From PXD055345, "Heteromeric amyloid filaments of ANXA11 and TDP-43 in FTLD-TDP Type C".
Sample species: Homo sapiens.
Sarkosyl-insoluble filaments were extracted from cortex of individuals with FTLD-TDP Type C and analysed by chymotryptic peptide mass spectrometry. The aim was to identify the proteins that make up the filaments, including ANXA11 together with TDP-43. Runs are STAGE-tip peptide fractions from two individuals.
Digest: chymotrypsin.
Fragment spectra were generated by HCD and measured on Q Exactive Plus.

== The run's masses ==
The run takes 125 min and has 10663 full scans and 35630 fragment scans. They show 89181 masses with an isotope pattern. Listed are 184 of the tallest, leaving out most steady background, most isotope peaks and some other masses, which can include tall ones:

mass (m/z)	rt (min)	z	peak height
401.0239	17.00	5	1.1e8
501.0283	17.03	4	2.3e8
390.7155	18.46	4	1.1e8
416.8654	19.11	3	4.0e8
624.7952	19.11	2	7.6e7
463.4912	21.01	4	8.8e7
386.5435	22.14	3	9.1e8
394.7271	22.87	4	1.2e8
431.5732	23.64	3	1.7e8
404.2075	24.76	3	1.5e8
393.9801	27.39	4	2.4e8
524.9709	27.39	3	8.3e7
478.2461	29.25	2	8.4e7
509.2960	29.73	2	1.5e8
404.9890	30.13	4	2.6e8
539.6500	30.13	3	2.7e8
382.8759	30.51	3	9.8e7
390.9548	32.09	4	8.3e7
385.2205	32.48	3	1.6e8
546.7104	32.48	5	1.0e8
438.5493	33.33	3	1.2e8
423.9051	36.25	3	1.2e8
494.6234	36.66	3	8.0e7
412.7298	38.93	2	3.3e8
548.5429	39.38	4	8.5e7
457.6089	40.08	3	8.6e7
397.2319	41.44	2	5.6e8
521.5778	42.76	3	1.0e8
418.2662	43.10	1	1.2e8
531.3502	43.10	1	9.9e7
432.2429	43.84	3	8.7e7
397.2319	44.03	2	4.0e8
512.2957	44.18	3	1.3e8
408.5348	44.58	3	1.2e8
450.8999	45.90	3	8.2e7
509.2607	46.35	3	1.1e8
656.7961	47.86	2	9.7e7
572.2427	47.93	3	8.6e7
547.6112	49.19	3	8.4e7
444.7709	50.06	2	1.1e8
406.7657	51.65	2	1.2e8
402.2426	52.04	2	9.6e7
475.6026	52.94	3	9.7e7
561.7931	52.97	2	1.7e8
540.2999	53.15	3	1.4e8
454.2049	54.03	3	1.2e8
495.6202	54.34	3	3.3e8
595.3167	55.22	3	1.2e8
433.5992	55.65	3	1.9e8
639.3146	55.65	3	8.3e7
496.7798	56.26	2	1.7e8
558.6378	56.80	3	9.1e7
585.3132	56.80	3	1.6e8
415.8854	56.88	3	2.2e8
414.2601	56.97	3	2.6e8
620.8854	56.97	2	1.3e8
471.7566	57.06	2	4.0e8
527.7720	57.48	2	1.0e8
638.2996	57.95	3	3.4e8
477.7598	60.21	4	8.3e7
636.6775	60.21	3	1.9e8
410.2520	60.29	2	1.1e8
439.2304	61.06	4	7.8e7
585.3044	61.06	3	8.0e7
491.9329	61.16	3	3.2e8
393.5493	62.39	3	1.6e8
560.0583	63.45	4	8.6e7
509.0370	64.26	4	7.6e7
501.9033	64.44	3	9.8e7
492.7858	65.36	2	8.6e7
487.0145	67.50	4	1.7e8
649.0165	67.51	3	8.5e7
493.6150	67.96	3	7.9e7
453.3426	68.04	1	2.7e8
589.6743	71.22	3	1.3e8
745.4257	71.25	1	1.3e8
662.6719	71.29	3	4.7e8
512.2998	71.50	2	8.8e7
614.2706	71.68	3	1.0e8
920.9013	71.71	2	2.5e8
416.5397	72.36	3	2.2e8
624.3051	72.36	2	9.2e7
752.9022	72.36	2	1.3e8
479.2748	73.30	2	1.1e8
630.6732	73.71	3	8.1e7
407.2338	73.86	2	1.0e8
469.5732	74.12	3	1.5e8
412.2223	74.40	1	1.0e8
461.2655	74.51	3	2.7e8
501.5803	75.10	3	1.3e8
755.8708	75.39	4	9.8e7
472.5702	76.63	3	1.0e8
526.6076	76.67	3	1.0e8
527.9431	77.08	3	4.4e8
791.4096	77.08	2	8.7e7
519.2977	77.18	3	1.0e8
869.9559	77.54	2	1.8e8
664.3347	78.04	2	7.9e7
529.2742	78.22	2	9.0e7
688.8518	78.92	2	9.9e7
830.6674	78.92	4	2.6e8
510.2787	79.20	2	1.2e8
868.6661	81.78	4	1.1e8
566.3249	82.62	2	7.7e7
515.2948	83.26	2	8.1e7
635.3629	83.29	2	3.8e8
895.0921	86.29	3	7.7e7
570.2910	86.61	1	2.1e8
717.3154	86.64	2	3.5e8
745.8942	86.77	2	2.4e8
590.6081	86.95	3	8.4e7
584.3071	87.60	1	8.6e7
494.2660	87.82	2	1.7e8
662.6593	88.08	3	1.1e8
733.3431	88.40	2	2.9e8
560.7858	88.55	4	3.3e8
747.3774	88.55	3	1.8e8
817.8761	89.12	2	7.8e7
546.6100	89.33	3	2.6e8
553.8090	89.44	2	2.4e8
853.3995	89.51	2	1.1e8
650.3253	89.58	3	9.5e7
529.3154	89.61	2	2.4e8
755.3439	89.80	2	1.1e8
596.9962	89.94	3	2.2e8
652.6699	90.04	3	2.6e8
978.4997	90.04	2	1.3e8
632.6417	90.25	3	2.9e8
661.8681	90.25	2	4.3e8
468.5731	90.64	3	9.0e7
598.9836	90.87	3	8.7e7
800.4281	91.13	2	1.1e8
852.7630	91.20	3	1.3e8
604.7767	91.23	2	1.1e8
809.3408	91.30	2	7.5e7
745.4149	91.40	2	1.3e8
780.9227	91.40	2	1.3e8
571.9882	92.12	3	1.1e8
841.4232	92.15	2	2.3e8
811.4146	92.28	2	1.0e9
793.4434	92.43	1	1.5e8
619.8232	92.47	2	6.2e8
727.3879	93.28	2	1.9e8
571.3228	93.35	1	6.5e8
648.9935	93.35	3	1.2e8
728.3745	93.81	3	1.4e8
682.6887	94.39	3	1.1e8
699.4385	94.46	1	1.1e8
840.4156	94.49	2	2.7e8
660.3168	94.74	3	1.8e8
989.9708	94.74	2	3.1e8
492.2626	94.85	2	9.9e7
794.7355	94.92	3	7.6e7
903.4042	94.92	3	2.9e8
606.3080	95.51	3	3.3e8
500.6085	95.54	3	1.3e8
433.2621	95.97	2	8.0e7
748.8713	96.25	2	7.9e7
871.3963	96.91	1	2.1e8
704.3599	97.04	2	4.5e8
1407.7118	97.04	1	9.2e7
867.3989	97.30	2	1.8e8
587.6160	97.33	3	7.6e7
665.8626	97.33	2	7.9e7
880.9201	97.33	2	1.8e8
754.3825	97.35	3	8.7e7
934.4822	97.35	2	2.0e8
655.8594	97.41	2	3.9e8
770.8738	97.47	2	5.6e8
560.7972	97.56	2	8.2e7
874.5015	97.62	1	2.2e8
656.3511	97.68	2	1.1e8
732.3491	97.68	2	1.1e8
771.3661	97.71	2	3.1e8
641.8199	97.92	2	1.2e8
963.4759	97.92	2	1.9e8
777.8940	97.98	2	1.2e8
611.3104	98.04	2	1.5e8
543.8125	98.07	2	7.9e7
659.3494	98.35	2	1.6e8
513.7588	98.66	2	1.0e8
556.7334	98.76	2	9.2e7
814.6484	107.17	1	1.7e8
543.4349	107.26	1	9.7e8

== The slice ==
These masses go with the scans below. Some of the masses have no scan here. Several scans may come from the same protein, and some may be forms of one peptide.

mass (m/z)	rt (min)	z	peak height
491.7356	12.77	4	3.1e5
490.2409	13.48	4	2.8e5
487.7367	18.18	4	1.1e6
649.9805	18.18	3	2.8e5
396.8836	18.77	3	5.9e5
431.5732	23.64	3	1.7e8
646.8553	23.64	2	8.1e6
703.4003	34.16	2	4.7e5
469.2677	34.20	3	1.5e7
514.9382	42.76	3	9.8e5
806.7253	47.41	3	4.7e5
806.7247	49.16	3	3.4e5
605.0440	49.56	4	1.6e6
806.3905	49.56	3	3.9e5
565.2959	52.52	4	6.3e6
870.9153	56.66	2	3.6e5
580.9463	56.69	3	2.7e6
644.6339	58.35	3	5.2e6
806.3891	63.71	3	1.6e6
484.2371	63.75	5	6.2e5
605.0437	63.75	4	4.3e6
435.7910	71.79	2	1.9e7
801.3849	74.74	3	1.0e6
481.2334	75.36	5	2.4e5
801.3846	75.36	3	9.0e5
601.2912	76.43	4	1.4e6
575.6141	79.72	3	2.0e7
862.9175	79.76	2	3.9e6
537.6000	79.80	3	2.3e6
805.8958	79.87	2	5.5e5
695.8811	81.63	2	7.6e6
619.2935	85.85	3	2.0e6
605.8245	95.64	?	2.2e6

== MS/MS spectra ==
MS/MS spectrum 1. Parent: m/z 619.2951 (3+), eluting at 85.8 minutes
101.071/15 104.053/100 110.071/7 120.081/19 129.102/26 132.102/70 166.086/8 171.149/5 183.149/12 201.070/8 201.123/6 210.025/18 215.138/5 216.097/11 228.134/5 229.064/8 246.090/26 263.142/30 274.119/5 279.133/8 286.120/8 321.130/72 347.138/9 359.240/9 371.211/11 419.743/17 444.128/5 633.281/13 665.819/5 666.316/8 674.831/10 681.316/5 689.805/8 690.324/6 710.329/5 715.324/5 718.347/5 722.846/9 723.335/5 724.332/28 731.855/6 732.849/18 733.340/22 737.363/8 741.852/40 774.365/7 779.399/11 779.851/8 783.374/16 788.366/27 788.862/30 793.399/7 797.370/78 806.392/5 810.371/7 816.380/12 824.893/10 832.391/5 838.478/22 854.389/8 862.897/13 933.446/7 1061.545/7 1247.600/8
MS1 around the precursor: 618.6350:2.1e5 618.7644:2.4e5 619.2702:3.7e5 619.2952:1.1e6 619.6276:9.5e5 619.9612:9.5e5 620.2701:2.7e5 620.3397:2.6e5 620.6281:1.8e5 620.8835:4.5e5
Leading candidate: MNTGEKTTMRDLSQML
Probability correct: 90%
Other contenders: n/a
Source protein: Syntaxin-binding protein 1 (STXBP1, P61764)
Peak labels:
101.071,Q immonium
104.053,M immonium
132.102,y1+
201.123,int. LS
216.097,int. NT
229.064,b2-NH3+
246.090,b2+
263.142,y2+
347.138,b3+
633.281,b11++
681.316,b12-NH3++
718.347,y12-NH3++
724.332,b13-H2O++
733.340,b13++
788.366,b14-H2O++
788.862,b14-NH3++
797.370,b14++
862.897,b15++

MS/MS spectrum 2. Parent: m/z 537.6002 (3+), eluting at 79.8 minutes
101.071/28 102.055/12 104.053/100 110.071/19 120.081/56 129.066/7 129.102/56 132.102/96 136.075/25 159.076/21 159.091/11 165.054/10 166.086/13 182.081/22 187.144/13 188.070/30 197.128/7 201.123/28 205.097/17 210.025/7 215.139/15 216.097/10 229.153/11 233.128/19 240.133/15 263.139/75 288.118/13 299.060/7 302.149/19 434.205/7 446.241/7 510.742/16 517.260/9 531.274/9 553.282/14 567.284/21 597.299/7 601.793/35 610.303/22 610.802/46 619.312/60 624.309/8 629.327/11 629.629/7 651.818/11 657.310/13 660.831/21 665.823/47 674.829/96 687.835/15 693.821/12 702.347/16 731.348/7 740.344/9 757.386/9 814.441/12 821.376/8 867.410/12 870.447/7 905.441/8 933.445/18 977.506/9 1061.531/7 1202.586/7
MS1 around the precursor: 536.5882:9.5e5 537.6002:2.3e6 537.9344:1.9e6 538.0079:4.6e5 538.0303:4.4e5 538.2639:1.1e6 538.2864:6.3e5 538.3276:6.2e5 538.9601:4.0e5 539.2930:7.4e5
Relative to scan 1, the neutral mass is about 245.08 Da lighter. Shared peaks include scan 1's y1+ and y2+. Shifted by that mass, divided by the ion's charge: that scan's b11++ to 510.742 (b9++ here), b13++ to 610.802 (b11++ here), b14++ to 674.829 (b12++ here), b15++ to 740.344 (b13++ here).
Leading candidate: TGEKTTMRDLSQML
Probability correct: 99%
Other contenders: n/a
Source protein: Syntaxin-binding protein 1 (STXBP1, P61764)
Peak labels:
101.071,Q immonium
102.055,E immonium
104.053,M immonium
132.102,y1+
159.076,b2+
201.123,int. LS
216.097,int. SQ
263.139,y2+
288.118,b3+
510.742,b9++
517.260,b5+
567.284,b10++
601.793,b11-H2O++
610.802,b11++
665.823,b12-H2O++
674.829,b12++
740.344,b13++
905.441,b8+
1202.586,b11-H2O+

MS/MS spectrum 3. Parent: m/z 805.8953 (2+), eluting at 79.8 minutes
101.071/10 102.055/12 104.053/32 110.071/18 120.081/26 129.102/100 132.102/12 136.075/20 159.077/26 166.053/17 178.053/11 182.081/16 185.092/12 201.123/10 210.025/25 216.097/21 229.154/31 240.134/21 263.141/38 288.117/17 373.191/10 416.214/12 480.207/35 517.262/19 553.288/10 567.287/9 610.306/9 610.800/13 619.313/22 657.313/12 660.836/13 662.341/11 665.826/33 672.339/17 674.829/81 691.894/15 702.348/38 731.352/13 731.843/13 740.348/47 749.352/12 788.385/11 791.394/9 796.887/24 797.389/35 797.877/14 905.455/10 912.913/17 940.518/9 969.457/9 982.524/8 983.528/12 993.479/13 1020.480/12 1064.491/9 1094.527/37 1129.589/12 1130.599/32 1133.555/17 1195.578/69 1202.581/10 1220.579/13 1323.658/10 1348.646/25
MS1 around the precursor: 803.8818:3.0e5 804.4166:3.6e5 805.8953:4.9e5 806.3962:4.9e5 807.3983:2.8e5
The same neutral mass as scan 2, in a different charge state and at about the same time. The peaks in common include scan 2's b5+, b8+, b10++, b11++, b12++, b13++, y1+ and y2+.
Leading candidate: TGEKTTMRDLSQML
Probability correct: 99%
Other contenders: n/a
Source protein: Syntaxin-binding protein 1 (STXBP1, P61764)
Peak labels:
101.071,Q immonium
102.055,E immonium
104.053,M immonium
132.102,y1+
159.077,b2+
201.123,int. LS
216.097,int. SQ
263.141,y2+
288.117,b3+
373.191,y3-H2O+
416.214,b4+
517.262,b5+
567.287,b10++
610.800,b11++
662.341,y11++
665.826,b12-H2O++
674.829,b12++
731.352,b7-H2O+
731.843,b13-NH3++
740.348,b13++
749.352,b7+
796.887,prec-H2O++
797.389,prec-NH3++
905.455,b8+
993.479,y8+
1020.480,b9+
1094.527,y9+
1133.555,b10+
1195.578,y10+
1202.581,b11-H2O+
1220.579,b11+
1323.658,y11+
1348.646,b12+

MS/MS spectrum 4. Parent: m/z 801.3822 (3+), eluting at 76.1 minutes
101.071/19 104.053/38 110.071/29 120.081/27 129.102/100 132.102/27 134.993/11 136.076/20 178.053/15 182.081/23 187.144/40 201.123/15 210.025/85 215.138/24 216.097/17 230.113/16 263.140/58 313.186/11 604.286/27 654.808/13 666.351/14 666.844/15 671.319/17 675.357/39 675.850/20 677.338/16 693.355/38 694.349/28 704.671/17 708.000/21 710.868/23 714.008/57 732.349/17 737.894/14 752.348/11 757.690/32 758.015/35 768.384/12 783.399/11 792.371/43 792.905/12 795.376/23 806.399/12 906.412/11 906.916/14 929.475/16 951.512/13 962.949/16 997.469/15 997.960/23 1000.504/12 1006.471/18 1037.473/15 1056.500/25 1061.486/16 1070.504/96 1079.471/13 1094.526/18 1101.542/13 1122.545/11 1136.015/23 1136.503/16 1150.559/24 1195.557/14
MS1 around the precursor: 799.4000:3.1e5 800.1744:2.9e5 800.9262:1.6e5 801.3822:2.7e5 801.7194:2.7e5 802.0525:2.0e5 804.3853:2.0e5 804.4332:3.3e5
Against scan 1, this peptide measures about 546.26 Da heavier. Shared peaks include that scan's y1+ and y2+. Shifted by that mass, divided by the ion's charge: scan 1's b11++ to 906.412 (b16++ here), b13++ to 1006.471 (b18++ here), b14++ to 1070.504 (b19++ here), b15++ to 1136.015 (b20++ here).
Leading candidate: SSSKRMN[Deamidated]TGEKTTMRDLSQML
Probability correct: 95%
Other contenders: n/a
Source protein: Syntaxin-binding protein 1 (STXBP1, P61764)
Peak labels:
101.071,Q immonium
104.053,M immonium
132.102,y1+
263.140,y2+
604.286,b11++
654.808,b12++
677.338,b6+
792.371,b7+
795.376,prec-H2O+++
906.412,b16++
906.916,b16++ isotope
962.949,b17++
997.469,b18-H2O++
997.960,b18-NH3++
1006.471,b18++
1061.486,b19-H2O++
1070.504,b19++
1079.471,b10+
1094.526,y9+
1136.015,b20++
1195.557,y10+

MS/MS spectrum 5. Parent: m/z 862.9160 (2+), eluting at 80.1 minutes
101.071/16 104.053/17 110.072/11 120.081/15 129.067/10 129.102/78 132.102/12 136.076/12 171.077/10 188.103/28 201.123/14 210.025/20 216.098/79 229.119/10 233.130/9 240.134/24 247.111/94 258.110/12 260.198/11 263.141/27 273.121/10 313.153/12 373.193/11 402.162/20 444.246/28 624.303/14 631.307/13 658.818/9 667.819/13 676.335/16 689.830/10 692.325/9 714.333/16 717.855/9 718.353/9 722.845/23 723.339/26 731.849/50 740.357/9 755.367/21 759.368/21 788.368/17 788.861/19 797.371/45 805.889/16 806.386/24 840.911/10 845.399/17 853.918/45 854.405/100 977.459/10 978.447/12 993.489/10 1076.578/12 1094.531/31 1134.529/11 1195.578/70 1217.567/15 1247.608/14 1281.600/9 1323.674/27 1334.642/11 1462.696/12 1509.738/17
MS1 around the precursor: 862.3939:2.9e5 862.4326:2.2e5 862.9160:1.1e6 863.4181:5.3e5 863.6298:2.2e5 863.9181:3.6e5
Against scan 2, the neutral mass is about 114.04 Da heavier. Recurring here: scan 2's y1+ and y2+. Shifted by that mass, divided by the ion's charge: that scan's b2+ to 273.121 (b3+ here), b3+ to 402.162 (b4+ here), b5+ to 631.307 (b6+ here), b10++ to 624.303 (b11++ here), b11++ to 667.819 (b12++ here).
Leading candidate: NTGEKTTMRDLSQML
Probability correct: 99%
Other contenders: n/a
Source protein: Syntaxin-binding protein 1 (STXBP1, P61764)
Peak labels:
101.071,Q immonium
104.053,M immonium
132.102,y1+
188.103,a2+
201.123,int. LS
216.098,b2+
229.119,int. DL
263.141,y2+
273.121,b3+
373.193,y3-H2O+
402.162,b4+
624.303,b11++
631.307,b6+
658.818,b12-H2O++
667.819,b12++
714.333,b7-H2O+
717.855,y12-H2O++
718.353,y12-NH3++
722.845,b13-H2O++
723.339,b13-NH3++
731.849,b13++
755.367,y13++
788.368,b14-H2O++
788.861,b14-NH3++
797.371,b14++
805.889,y14++
806.386,y14++ isotope
845.399,b8-H2O+
853.918,prec-H2O++
854.405,prec-NH3++
993.489,y8+
1094.531,y9+
1134.529,b10+
1195.578,y10+
1247.608,b11+
1323.674,y11+
1334.642,b12+
1462.696,b13+
1509.738,y13+

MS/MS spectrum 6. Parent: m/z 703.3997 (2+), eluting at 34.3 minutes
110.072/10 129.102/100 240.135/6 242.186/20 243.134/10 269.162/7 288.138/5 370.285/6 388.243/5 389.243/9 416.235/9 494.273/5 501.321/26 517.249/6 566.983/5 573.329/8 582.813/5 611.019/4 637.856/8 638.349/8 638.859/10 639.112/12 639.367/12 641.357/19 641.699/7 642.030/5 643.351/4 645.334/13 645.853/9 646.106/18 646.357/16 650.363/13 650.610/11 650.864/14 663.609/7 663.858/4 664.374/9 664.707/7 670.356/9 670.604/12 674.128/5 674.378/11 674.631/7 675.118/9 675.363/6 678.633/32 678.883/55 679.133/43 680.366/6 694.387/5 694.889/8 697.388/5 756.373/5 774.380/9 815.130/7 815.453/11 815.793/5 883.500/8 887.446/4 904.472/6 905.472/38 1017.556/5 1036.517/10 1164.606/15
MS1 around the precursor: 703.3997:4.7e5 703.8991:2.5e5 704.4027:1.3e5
Leading candidate: LKKMPQYQKEL
Probability correct: 99%
Other contenders: n/a
Source protein: Syntaxin-binding protein 1 (STXBP1, P61764) (or a close relative)
Peak labels:
242.186,b2+
243.134,y2-H2O+
370.285,b3+
389.243,y3+
501.321,b4+
573.329,b9++
582.813,y9++
637.856,b10++
638.349,y10-NH3++
645.334,int. PQYQK
680.366,y5+
694.387,prec-H2O++
694.889,prec-NH3++
774.380,int. PQYQKE
887.446,y7-H2O+
905.472,y7+
1017.556,b8+
1036.517,y8+
1164.606,y9+

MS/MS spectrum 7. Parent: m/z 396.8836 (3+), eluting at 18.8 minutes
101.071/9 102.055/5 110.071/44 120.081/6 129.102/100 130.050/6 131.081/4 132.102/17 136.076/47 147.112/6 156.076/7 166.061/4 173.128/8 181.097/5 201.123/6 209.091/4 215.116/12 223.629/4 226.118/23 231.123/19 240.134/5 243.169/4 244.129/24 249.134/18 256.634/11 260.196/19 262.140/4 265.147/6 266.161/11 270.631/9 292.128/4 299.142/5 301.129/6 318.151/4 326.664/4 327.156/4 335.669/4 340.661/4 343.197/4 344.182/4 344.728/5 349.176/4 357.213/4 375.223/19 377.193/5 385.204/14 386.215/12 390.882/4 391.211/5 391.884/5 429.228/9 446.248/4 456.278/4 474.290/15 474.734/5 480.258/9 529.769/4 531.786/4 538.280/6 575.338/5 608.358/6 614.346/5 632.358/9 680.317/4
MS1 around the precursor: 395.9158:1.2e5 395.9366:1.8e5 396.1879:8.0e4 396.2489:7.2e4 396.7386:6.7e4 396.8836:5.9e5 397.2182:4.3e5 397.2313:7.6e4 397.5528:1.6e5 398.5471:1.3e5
Leading candidate: KHYQGTVDKL
Probability correct: 99%
Other contenders: n/a
Source protein: Syntaxin-binding protein 1 (STXBP1, P61764)
Peak labels:
101.071,Q immonium
110.071,H immonium
132.102,y1+
136.076,Y immonium
173.128,int. TV-CO
201.123,int. TV
215.116,b3++
243.169,y2-NH3+
244.129,int. DK
249.134,b2-NH3+
260.196,y2+
266.161,b2+
270.631,b4-NH3++
292.128,int. YQ
299.142,b5-NH3++
301.129,int. HY
343.197,int. VDK
349.176,b6-H2O++
357.213,y3-H2O+
375.223,y3+
390.882,prec-H2O+++
391.211,prec-NH3+++
429.228,b3+
456.278,y4-H2O+
474.290,y4+
575.338,y5+
614.346,y6-H2O+
632.358,y6+

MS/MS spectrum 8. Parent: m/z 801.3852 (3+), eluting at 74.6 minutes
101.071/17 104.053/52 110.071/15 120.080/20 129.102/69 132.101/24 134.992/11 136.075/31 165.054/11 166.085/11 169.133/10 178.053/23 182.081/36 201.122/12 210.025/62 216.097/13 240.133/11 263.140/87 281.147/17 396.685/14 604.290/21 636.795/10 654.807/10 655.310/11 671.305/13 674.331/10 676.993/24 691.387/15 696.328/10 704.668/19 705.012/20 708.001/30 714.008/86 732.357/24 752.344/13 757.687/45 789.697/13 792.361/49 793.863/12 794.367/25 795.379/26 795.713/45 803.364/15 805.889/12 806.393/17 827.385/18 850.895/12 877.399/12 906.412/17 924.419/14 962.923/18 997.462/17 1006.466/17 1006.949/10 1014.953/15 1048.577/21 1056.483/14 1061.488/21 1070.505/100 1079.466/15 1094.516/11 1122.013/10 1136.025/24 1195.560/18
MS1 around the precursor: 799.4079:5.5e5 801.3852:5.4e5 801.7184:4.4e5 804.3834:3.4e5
The same precursor as scan 4, but 2 min earlier. Shared peaks include scan 4's b16++, b18++, b19++, b20++, y1+, y2+, y9+ and y10+.
Leading candidate: SSSKRMN[Deamidated]TGEKTTMRDLSQML
Probability correct: 90%
Other contenders: n/a
Source protein: Syntaxin-binding protein 1 (STXBP1, P61764)
Peak labels:
101.071,Q immonium
104.053,M immonium
132.101,y1+
263.140,y2+
396.685,b7++
604.290,b11++
654.807,b12++
655.310,b12++ isotope
696.328,b13-H2O++
792.361,b7+
795.379,prec-H2O+++
795.713,prec-NH3+++
805.889,y14++
806.393,y14++ isotope
906.412,b16++
997.462,b18-H2O++
1006.466,b18++
1061.488,b19-H2O++
1070.505,b19++
1079.466,b10+
1094.516,y9+
1136.025,b20++
1195.560,y10+

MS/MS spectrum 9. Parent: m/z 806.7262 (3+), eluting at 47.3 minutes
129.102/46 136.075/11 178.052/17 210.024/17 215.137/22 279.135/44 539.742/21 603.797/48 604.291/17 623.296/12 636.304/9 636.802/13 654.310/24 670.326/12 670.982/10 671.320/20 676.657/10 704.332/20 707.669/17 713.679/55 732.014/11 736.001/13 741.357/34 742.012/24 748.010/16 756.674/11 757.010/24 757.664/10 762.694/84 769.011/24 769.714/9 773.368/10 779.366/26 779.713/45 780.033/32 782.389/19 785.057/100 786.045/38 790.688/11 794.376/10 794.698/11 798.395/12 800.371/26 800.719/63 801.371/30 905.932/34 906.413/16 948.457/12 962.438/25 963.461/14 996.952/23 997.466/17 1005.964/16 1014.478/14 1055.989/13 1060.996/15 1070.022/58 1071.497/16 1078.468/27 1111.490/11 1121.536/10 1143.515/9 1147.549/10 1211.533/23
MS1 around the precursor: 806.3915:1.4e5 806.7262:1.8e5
Leading candidate: SSSKRMNTGEKTTMRDLSQM[Oxidation]L with an M+1 precursor
Probability correct: 90%
Other contenders: n/a
Source protein: Syntaxin-binding protein 1 (STXBP1, P61764)
Peak labels:
215.137,y2-CH4SO+
279.135,y2+
539.742,b10++
603.797,b11++
654.310,b12++
670.326,y11++
704.332,y6-H2O+
773.368,b7-H2O+
800.371,prec-H2O+++
800.719,prec-NH3+++
905.932,b16++
997.466,b18-NH3++
1005.964,y17-NH3++
1014.478,y17++
1060.996,b19-H2O++
1070.022,b19++
1078.468,b10+
1143.515,b20++

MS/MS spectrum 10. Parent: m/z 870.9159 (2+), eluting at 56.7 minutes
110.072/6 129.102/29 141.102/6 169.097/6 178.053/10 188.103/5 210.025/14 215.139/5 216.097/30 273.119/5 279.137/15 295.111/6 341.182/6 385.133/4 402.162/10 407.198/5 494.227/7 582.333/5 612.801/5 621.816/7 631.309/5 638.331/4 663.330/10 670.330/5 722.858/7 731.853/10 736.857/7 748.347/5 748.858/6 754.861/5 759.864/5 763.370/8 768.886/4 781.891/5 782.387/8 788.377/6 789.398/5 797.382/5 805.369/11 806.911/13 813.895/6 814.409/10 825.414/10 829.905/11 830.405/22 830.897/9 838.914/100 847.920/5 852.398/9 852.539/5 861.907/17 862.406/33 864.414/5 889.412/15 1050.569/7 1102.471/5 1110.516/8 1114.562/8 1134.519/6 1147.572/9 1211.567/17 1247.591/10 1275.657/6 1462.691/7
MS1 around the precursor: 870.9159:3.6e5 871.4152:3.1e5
Compared with scan 5, this peptide measures about 16.00 Da heavier. The peaks in common include that scan's b2+, b3+, b4+, b6+, b10+, b11+, b13+ and b13++. Shifted by that mass, divided by the ion's charge: that scan's b14++ to 805.369, y2+ to 279.137, y9+ to 1110.516, y10+ to 1211.567, y13++ to 763.370.
Leading candidate: NTGEKTTMRDLSQM[Oxidation]L
Probability correct: 99%
Other contenders: n/a
Source protein: Syntaxin-binding protein 1 (STXBP1, P61764)
Peak labels:
188.103,a2+
215.139,y2-CH4SO+
216.097,b2+
273.119,b3+
279.137,y2+
385.133,b4-NH3+
402.162,b4+
407.198,y3+
494.227,y4+
631.309,b6+
670.330,y11++
731.853,b13++
754.861,y13-NH3++
763.370,y13++
781.891,y14-CH4SO++
782.387,y14-CH4SO++ isotope
805.369,b14++
813.895,y14++
838.914,prec-CH4SO++
861.907,prec-H2O++
862.406,prec-NH3++
1110.516,y9+
1134.519,b10+
1147.572,y10-CH4SO+
1211.567,y10+
1247.591,b11+
1462.691,b13+

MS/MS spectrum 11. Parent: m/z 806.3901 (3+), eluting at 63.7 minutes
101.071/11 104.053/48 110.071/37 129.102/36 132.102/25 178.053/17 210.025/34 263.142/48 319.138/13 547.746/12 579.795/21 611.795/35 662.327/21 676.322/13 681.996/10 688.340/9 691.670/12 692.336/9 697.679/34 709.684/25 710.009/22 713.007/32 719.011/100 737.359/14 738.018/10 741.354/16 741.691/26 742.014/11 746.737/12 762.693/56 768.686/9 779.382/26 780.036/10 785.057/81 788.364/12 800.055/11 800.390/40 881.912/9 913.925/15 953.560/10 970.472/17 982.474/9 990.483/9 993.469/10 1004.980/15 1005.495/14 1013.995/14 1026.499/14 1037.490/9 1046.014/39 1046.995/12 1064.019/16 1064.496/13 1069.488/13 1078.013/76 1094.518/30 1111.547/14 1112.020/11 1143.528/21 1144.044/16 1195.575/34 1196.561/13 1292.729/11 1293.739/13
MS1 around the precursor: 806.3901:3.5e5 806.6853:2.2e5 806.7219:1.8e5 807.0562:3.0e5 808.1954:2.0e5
Compared with scan 8, the neutral mass is about 15.01 Da heavier. Recurring here: that scan's y1+, y2+, y9+ and y10+. Moved by the same mass, divided by the ion's charge: that scan's b11++ to 611.795, b12++ to 662.327, b16++ to 913.925, b18++ to 1013.995, b19++ to 1078.013.
Leading candidate: SSSKRM[Oxidation]NTGEKTTMRDLSQML
Probability correct: 90%
Other contenders: n/a
Source protein: Syntaxin-binding protein 1 (STXBP1, P61764)
Peak labels:
101.071,Q immonium
104.053,M immonium
132.102,y1+
263.142,y2+
547.746,b10++
611.795,b11++
662.327,b12++
688.340,y6-H2O+
785.057,prec-CH4SO+++
800.390,prec-H2O+++
913.925,b16++
970.472,b17++
993.469,y8+
1004.980,b18-H2O++
1005.495,y17-H2O++
1013.995,b18++
1069.488,b19-NH3++
1078.013,b19++
1094.518,y9+
1143.528,b20++
1195.575,y10+

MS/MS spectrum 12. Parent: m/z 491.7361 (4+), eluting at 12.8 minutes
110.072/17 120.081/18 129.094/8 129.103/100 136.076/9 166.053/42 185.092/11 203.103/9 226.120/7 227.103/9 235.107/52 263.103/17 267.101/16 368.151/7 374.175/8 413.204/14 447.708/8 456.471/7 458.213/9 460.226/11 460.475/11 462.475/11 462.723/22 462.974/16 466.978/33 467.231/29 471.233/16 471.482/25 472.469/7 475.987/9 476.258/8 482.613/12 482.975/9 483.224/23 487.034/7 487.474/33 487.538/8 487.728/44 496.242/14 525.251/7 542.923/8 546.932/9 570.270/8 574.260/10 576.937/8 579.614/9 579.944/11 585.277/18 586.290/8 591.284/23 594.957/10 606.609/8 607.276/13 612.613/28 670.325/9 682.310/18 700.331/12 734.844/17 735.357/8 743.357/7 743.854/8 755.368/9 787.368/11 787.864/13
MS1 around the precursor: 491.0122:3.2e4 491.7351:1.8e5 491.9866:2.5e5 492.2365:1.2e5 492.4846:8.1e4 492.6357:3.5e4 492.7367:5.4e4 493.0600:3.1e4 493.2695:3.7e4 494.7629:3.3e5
Leading candidate: KDFSSSKRMNTGEKTTM[Oxidation]
Probability correct: 99%
Other contenders: n/a
Source protein: Syntaxin-binding protein 1 (STXBP1, P61764)
Peak labels:
120.081,F immonium
166.053,y1+
203.103,y2-CH4SO+
226.120,b2-H2O+
227.103,b2-NH3+
267.101,y2+
368.151,y3+
374.175,b3-NH3+
460.226,b4-H2O+
467.231,y12+++
487.474,prec-NH3++++
487.728,prec-NH3++++ isotope
496.242,y4+
525.251,y14+++
574.260,y15+++
591.284,b10++
607.276,y5-H2O+
612.613,y16+++
670.325,b12++
682.310,y6+
700.331,y12++
734.844,b13++
743.854,y13++
755.368,y14-CH4SO++
787.368,y14++
787.864,y14++ isotope

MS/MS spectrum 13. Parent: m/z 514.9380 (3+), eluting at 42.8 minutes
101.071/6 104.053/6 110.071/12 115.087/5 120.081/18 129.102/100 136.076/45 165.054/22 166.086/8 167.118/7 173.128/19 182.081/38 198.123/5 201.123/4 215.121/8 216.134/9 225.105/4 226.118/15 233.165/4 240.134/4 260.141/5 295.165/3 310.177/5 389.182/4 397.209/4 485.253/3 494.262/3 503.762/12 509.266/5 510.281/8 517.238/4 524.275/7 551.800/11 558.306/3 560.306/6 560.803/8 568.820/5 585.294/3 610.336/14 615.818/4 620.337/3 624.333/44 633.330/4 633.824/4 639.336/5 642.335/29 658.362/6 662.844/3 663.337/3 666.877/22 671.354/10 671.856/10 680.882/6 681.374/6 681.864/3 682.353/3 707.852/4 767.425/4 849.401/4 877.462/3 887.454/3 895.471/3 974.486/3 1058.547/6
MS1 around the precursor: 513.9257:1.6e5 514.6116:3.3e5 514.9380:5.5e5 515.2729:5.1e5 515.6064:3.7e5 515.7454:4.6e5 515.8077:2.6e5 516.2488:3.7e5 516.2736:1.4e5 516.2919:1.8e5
Leading candidate: KMPQYQKELSKY
Probability correct: 99%
Other contenders: n/a
Source protein: Syntaxin-binding protein 1 (STXBP1, P61764)
Peak labels:
101.071,Q immonium
104.053,M immonium
136.076,Y immonium
182.081,y1+
260.141,b2+
310.177,y2+
389.182,int. PQY
397.209,y3+
485.253,b4+
509.266,prec-NH3+++
517.238,int. PQYQ
585.294,y9-NH3++
633.330,y10-H2O++
633.824,y10-NH3++
639.336,y5+
642.335,y10++
681.374,b11++
707.852,y11++
767.425,y6+
877.462,y7-H2O+
887.454,b7-NH3+
895.471,y7+
1058.547,y8+

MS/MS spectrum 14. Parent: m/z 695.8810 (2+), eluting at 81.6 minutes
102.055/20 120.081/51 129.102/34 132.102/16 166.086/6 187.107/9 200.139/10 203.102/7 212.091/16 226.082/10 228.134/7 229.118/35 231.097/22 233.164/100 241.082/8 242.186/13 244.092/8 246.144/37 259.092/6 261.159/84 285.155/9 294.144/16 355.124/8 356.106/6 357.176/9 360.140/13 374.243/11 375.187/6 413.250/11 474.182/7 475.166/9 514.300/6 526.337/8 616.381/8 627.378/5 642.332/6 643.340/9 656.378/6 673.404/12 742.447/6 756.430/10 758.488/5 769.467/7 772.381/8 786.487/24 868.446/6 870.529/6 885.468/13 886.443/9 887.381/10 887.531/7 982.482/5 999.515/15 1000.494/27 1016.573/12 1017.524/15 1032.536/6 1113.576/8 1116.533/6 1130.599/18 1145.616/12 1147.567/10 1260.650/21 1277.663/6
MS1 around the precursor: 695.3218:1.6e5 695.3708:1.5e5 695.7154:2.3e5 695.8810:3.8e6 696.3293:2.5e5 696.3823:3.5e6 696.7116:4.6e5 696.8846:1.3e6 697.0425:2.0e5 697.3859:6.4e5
Leading candidate: IFLKNGITEENL
Probability correct: 99%
Other contenders: n/a
Source protein: Syntaxin-binding protein 1 (STXBP1, P61764)
Peak labels:
102.055,E immonium
120.081,F immonium
132.102,y1+
203.102,int. TE-CO
226.082,int. EN-H2O
228.134,y2-H2O+
229.118,y2-NH3+
231.097,int. TE
233.164,a2+
241.082,int. EE-H2O
242.186,int. LK
244.092,int. EN
246.144,y2+
259.092,int. EE
261.159,b2+
285.155,int. NGI
357.176,y3-H2O+
360.140,int. TEE
374.243,b3+
375.187,y3+
413.250,int. LKNG
474.182,int. TEEN
616.381,b5+
656.378,b6-NH3+
673.404,b6+
758.488,a7+
769.467,b7-NH3+
786.487,b7+
887.531,b8+
999.515,y9-H2O+
1000.494,y9-NH3+
1016.573,b9+
1017.524,y9+
1113.576,y10-NH3+
1130.599,y10+
1145.616,b10+
1260.650,y11-NH3+
1277.663,y11+

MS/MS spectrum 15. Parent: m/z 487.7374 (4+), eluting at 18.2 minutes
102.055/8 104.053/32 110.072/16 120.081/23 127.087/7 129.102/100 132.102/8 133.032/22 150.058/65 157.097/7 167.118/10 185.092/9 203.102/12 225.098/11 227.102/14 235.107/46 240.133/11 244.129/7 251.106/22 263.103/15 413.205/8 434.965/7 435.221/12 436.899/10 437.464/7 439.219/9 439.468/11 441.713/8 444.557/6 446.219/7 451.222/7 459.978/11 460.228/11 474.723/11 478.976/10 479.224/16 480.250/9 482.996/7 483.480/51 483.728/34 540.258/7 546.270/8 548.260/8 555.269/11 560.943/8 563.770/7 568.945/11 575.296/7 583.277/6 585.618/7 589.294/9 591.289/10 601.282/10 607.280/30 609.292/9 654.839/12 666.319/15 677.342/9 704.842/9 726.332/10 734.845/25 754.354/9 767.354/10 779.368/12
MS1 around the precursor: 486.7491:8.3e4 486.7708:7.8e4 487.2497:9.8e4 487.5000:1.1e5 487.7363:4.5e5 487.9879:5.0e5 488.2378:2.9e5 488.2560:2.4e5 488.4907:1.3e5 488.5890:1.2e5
Relative to scan 12, the neutral mass is about 15.99 Da lighter. Recurring here: scan 12's b10++ and b13++. Moved by the same mass, divided by the ion's charge: that scan's y1+ to 150.058, y2+ to 251.106, y4+ to 480.250, y6+ to 666.319, y14++ to 779.368.
Leading candidate: KDFSSSKRMNTGEKTTM
Probability correct: 99%
Other contenders: n/a
Source protein: Syntaxin-binding protein 1 (STXBP1, P61764)
Peak labels:
102.055,E immonium
104.053,M immonium
120.081,F immonium
150.058,y1+
227.102,b2-NH3+
244.129,b2+
251.106,y2+
480.250,y4+
483.480,prec-NH3++++
483.728,prec-NH3++++ isotope
568.945,y15+++
591.289,b10++
607.280,y16+++
609.292,y5+
666.319,y6+
726.332,b13-NH3++
734.845,b13++
767.354,y7+
779.368,y14++

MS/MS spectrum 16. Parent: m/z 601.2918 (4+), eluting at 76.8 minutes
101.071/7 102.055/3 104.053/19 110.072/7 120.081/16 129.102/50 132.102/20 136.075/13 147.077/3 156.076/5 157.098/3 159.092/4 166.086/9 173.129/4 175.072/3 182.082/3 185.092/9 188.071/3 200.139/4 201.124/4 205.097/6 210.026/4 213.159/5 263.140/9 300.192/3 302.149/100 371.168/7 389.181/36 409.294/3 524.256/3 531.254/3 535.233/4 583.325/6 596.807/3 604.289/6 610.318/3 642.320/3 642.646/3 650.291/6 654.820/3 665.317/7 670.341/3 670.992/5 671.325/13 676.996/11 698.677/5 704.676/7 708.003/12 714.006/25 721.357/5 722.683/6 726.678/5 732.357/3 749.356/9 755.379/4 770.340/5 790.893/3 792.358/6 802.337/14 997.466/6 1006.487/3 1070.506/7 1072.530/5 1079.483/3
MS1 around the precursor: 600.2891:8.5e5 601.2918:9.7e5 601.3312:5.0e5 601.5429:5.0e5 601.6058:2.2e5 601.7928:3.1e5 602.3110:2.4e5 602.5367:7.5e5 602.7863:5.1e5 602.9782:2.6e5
Same neutral mass as scan 8, at another charge, but 2 min later. Recurring here: scan 8's b7+, b10+, b11++, b12++, b18++, b19++, y1+ and y2+.
Leading candidate: SSSKRMN[Deamidated]TGEKTTMRDLSQML
Probability correct: 90%
Other contenders: n/a
Source protein: Syntaxin-binding protein 1 (STXBP1, P61764)
Peak labels:
101.071,Q immonium
102.055,E immonium
104.053,M immonium
132.102,y1+
147.077,a2+
175.072,b2+
263.140,y2+
604.289,b11++
642.320,b17+++
654.820,b12++
671.325,b18+++
714.006,b19+++
755.379,y13++
792.358,b7+
997.466,b18-H2O++
1006.487,b18++
1070.506,b19++
1079.483,b10+

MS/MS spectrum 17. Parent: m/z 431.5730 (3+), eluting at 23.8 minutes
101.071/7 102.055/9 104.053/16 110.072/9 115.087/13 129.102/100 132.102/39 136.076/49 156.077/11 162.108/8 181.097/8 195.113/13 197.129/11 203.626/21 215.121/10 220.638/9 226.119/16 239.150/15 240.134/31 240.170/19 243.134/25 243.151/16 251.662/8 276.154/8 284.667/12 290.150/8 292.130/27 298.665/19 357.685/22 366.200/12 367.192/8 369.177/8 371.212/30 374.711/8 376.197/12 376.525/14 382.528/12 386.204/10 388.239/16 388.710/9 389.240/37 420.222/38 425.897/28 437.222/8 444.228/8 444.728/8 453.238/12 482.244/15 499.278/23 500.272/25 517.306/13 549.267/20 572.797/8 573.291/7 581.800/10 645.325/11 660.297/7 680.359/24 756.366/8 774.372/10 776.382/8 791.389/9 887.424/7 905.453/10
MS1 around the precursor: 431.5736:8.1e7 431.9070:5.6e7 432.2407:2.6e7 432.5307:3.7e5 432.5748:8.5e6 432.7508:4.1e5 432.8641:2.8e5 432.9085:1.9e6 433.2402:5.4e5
Compared with scan 6, this peptide measures about 113.09 Da lighter. Recurring here: that scan's y3+ and y5+. Shifted by that mass: that scan's b4+ to 388.239 (b3+ here).
Leading candidate: KKMPQYQKEL
Probability correct: 99%
Other contenders: n/a
Source protein: Syntaxin-binding protein 1 (STXBP1, P61764) (or a close relative)
Peak labels:
101.071,Q immonium
102.055,E immonium
104.053,M immonium
129.102,b2++
132.102,y1+
136.076,Y immonium
226.119,int. PQ
240.170,b2-NH3+
243.134,y2-H2O+
243.151,b4++
292.130,int. QY
298.665,b5-NH3++
371.212,b3-NH3+
386.204,int. QKE
388.239,b3+
388.710,b6++
389.240,y3+
420.222,int. YQK
425.897,prec-NH3+++
444.228,b7-NH3++
444.728,y7-NH3++
453.238,y7++
500.272,y4-NH3+
517.306,y4+
549.267,int. YQKE
572.797,b9-NH3++
680.359,y5+
791.389,y6-NH3+

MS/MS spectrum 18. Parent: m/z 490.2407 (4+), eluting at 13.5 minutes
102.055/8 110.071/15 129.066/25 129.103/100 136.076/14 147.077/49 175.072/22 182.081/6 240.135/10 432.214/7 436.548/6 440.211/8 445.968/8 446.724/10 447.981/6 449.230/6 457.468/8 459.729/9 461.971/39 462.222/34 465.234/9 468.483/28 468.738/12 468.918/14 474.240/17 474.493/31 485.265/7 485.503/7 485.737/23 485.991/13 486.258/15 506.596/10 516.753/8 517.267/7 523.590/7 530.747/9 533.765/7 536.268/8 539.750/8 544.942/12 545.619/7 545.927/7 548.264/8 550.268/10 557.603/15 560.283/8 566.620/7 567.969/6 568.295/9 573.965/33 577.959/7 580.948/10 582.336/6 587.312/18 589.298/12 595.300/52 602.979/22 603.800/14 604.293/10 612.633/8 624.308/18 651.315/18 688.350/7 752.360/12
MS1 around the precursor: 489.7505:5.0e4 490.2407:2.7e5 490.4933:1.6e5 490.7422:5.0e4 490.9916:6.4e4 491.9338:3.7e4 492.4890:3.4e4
Leading candidate: SSSKRMNTGEKTTM[Oxidation]RDL
Probability correct: 99%
Other contenders: n/a
Source protein: Syntaxin-binding protein 1 (STXBP1, P61764)
Peak labels:
102.055,E immonium
147.077,a2+
175.072,b2+
432.214,y7-NH3++
436.548,b12+++
446.724,b8++
468.483,y16++++
468.738,y16++++ isotope
474.240,prec-CH4SO++++
474.493,prec-CH4SO++++ isotope
485.737,prec-H2O++++
485.991,prec-NH3++++
523.590,y13+++
530.747,b10-H2O++
533.765,y9++
539.750,b10++
550.268,y4+
587.312,y5-CH4SO+
595.300,y15+++
603.800,b11++
624.308,y16+++
651.315,y5+
752.360,y6+

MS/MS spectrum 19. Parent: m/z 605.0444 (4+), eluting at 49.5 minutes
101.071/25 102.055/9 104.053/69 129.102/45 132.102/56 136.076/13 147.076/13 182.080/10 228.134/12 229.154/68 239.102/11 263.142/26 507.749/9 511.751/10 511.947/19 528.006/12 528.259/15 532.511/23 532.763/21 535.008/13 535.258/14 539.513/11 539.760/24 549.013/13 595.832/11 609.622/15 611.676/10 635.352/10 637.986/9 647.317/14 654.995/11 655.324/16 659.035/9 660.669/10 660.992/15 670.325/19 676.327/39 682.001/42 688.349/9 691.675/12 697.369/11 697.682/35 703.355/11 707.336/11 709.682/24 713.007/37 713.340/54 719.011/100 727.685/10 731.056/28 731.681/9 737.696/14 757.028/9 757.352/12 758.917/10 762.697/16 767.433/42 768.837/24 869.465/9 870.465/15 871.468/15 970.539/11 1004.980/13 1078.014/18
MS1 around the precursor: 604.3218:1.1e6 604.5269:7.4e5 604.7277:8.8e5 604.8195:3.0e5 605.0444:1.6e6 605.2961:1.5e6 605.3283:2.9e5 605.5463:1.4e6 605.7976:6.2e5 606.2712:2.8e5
The same neutral mass as scan 11, in a different charge state, but 14 min earlier. A modification may sit on another residue here, which would move the fragments between the two sites. Recurring here: that scan's b19++, y1+ and y2+.
Leading candidate: SSSKRMNTGEKTTM[Oxidation]RDLSQML
Probability correct: 60%
Other contenders: SSSKRM[Oxidation]NTGEKTTMRDLSQML (25%)
Too few site-determining ions to place the modification firmly.
Source protein: Syntaxin-binding protein 1 (STXBP1, P61764)
Peak labels (first sequence):
101.071,Q immonium
102.055,E immonium
104.053,M immonium
132.102,y1+
147.076,a2+
263.142,y2+
539.760,b10++
609.622,b16+++
647.317,b17+++
676.327,b18+++
719.011,b19+++
762.697,b20+++
1004.980,b18-H2O++
1078.014,b19++

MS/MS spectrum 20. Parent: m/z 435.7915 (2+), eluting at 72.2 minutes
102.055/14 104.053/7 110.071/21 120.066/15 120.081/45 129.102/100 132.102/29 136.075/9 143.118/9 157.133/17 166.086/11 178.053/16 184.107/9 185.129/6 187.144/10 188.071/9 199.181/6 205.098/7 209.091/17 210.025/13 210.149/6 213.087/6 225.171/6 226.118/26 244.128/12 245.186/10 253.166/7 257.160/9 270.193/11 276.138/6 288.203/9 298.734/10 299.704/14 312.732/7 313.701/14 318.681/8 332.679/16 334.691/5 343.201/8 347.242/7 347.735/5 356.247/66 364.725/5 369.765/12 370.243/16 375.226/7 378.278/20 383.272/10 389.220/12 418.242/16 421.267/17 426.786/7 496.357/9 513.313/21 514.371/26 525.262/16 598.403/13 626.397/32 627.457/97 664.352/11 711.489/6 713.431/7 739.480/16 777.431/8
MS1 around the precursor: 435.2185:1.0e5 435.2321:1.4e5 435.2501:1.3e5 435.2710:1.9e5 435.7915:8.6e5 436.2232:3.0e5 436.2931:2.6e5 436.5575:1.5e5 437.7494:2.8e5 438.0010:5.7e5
Leading candidate: DKIRIIL
Probability correct: 90%
Other contenders: n/a
Source protein: Syntaxin-binding protein 1 (STXBP1, P61764) (or a close relative)
Peak labels:
132.102,y1+
226.118,b2-H2O+
244.128,b2+
245.186,y2+
257.160,b4++
313.701,b5++
369.765,y6-NH3++
370.243,b6++
378.278,y6++
426.786,prec-H2O++
496.357,y4-H2O+
513.313,b4+
514.371,y4+
598.403,a5+
626.397,b5+
627.457,y5+
711.489,a6+
739.480,b6+

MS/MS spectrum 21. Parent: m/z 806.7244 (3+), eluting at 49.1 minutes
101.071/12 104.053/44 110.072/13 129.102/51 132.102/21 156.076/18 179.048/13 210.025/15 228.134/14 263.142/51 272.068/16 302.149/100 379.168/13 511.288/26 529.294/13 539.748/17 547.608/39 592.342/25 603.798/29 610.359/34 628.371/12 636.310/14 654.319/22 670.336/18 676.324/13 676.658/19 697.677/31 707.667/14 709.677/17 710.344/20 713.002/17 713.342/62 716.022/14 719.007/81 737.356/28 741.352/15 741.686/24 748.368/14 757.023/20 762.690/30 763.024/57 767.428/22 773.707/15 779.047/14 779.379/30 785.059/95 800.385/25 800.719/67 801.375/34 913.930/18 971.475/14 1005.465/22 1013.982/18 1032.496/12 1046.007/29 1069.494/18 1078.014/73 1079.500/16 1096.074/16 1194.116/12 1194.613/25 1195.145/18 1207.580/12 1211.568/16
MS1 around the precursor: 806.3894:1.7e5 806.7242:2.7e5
Leading candidate: SSSKRMNTGEKTTM[Oxidation]RDLSQML with an M+1 precursor
Probability correct: 90%
Other contenders: n/a
Source protein: Syntaxin-binding protein 1 (STXBP1, P61764)
Peak labels:
101.071,Q immonium
104.053,M immonium
132.102,y1+
263.142,y2+
539.748,b10++
603.798,b11++
654.319,b12++
670.336,y11++
748.368,y19+++
785.059,prec-CH4SO+++
800.385,prec-H2O+++
800.719,prec-NH3+++
913.930,b16++
1005.465,b18-NH3++
1013.982,b18++
1069.494,b19-NH3++
1078.014,b19++
1211.568,y10+

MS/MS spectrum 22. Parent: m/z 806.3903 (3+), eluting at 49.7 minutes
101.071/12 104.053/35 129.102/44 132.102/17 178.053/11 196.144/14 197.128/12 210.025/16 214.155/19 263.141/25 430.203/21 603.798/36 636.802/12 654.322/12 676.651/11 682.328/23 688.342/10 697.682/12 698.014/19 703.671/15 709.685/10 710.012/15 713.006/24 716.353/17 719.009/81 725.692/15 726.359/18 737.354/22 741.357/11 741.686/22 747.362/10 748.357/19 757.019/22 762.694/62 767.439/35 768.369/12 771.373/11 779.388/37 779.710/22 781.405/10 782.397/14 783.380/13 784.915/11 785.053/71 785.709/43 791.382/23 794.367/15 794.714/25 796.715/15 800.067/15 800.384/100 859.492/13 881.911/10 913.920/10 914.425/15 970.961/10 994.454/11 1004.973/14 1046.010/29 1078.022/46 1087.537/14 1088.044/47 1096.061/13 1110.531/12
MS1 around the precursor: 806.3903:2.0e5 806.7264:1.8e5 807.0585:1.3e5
The same precursor as scan 11, but 14 min earlier. A modification may sit on another residue here, which would move the fragments between the two sites. The peaks in common include that scan's b16++, b19++, y1+ and y2+.
Leading candidate: SSSKRMNTGEKTTM[Oxidation]RDLSQML
Probability correct: 90%
Other contenders: n/a
Source protein: Syntaxin-binding protein 1 (STXBP1, P61764)
Peak labels:
101.071,Q immonium
104.053,M immonium
132.102,y1+
263.141,y2+
603.798,b11++
654.322,b12++
688.342,y6-H2O+
785.053,prec-CH4SO+++
791.382,b7+
800.384,prec-H2O+++
913.920,b16++
914.425,b16++ isotope
1004.973,b18-H2O++
1078.022,b19++
1110.531,y9+

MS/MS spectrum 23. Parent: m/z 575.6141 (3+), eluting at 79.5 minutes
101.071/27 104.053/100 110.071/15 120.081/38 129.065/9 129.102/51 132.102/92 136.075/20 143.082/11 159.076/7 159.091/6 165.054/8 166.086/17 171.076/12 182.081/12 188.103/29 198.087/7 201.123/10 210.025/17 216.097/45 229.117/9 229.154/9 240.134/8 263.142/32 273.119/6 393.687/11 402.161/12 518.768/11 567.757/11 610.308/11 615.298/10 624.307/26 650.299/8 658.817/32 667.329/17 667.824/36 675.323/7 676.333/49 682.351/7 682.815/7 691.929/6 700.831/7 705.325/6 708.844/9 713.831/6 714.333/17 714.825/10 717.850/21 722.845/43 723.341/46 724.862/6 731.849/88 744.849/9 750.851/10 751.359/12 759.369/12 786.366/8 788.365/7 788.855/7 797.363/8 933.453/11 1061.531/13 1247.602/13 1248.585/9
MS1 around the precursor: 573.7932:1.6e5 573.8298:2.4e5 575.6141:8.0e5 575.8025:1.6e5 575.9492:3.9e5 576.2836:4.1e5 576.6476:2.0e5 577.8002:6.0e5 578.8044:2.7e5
Same neutral mass as scan 5, at another charge. Recurring here: scan 5's b4+, b11+, b11++, b12++, b13++, b14++, y1+ and y2+.
Leading candidate: NTGEKTTMRDLSQML
Probability correct: 99%
Other contenders: n/a
Source protein: Syntaxin-binding protein 1 (STXBP1, P61764)
Peak labels:
101.071,Q immonium
104.053,M immonium
132.102,y1+
159.076,int. TG
188.103,a2+
198.087,b2-H2O+
201.123,int. LS
216.097,b2+
229.117,int. DL
263.142,y2+
273.119,b3+
402.161,b4+
567.757,b10++
615.298,b11-H2O++
624.307,b11++
658.817,b12-H2O++
667.824,b12++
714.333,b7-H2O+
717.850,y12-H2O++
722.845,b13-H2O++
723.341,b13-NH3++
731.849,b13++
788.365,b14-H2O++
788.855,b14-NH3++
797.363,b14++
1247.602,b11+

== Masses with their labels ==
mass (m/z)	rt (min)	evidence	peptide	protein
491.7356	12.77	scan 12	KDFSSSKRMNTGEKTTM[Oxidation]	STXBP1
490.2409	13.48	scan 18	SSSKRMNTGEKTTM[Oxidation]RDL	STXBP1
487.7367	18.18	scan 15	KDFSSSKRMNTGEKTTM	STXBP1
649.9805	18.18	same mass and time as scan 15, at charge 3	KDFSSSKRMNTGEKTTM	STXBP1
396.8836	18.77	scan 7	KHYQGTVDKL	STXBP1
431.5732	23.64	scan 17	KKMPQYQKEL	STXBP1 (or a close relative)
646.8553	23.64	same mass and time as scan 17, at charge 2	KKMPQYQKEL	STXBP1 (or a close relative)
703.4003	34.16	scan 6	LKKMPQYQKEL	STXBP1 (or a close relative)
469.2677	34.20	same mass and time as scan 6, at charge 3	LKKMPQYQKEL	STXBP1 (or a close relative)
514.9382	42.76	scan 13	KMPQYQKELSKY	STXBP1
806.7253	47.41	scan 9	SSSKRMNTGEKTTMRDLSQM[Oxidation]L with an M+1 precursor	STXBP1
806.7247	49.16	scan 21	SSSKRMNTGEKTTM[Oxidation]RDLSQML with an M+1 precursor	STXBP1
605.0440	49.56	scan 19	SSSKRMNTGEKTTM[Oxidation]RDLSQML (site uncertain)	STXBP1
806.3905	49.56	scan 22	SSSKRMNTGEKTTM[Oxidation]RDLSQML	STXBP1
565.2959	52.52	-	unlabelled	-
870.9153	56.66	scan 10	NTGEKTTMRDLSQM[Oxidation]L	STXBP1
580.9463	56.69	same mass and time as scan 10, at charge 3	NTGEKTTMRDLSQM[Oxidation]L	STXBP1
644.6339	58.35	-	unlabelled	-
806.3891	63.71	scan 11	SSSKRM[Oxidation]NTGEKTTMRDLSQML	STXBP1
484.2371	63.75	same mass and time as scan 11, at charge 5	SSSKRM[Oxidation]NTGEKTTMRDLSQML	STXBP1
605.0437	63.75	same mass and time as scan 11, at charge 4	SSSKRM[Oxidation]NTGEKTTMRDLSQML	STXBP1
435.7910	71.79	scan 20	DKIRIIL	STXBP1 (or a close relative)
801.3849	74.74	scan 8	SSSKRMN[Deamidated]TGEKTTMRDLSQML	STXBP1
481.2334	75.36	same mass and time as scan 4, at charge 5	SSSKRMN[Deamidated]TGEKTTMRDLSQML	STXBP1
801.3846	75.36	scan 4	SSSKRMN[Deamidated]TGEKTTMRDLSQML	STXBP1
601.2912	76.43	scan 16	SSSKRMN[Deamidated]TGEKTTMRDLSQML	STXBP1
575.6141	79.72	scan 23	NTGEKTTMRDLSQML	STXBP1
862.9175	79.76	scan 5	NTGEKTTMRDLSQML	STXBP1
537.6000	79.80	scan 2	TGEKTTMRDLSQML	STXBP1
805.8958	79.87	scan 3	TGEKTTMRDLSQML	STXBP1
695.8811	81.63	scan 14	IFLKNGITEENL	STXBP1
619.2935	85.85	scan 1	MNTGEKTTMRDLSQML	STXBP1
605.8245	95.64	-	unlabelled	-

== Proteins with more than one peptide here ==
- Scans 1, 2, 3, 4, 5, 6, 7, 8, 9, 10, 11, 12, 13, 14, 15, 16, 17, 18, 19, 20, 21, 22 and 23: 12 peptides of Syntaxin-binding protein 1 (STXBP1, P61764). These scans cover residues 308-344, 356-365, 403-409 and 412-423 of its 594 residues. 3 of the peptides could also come from a close relative.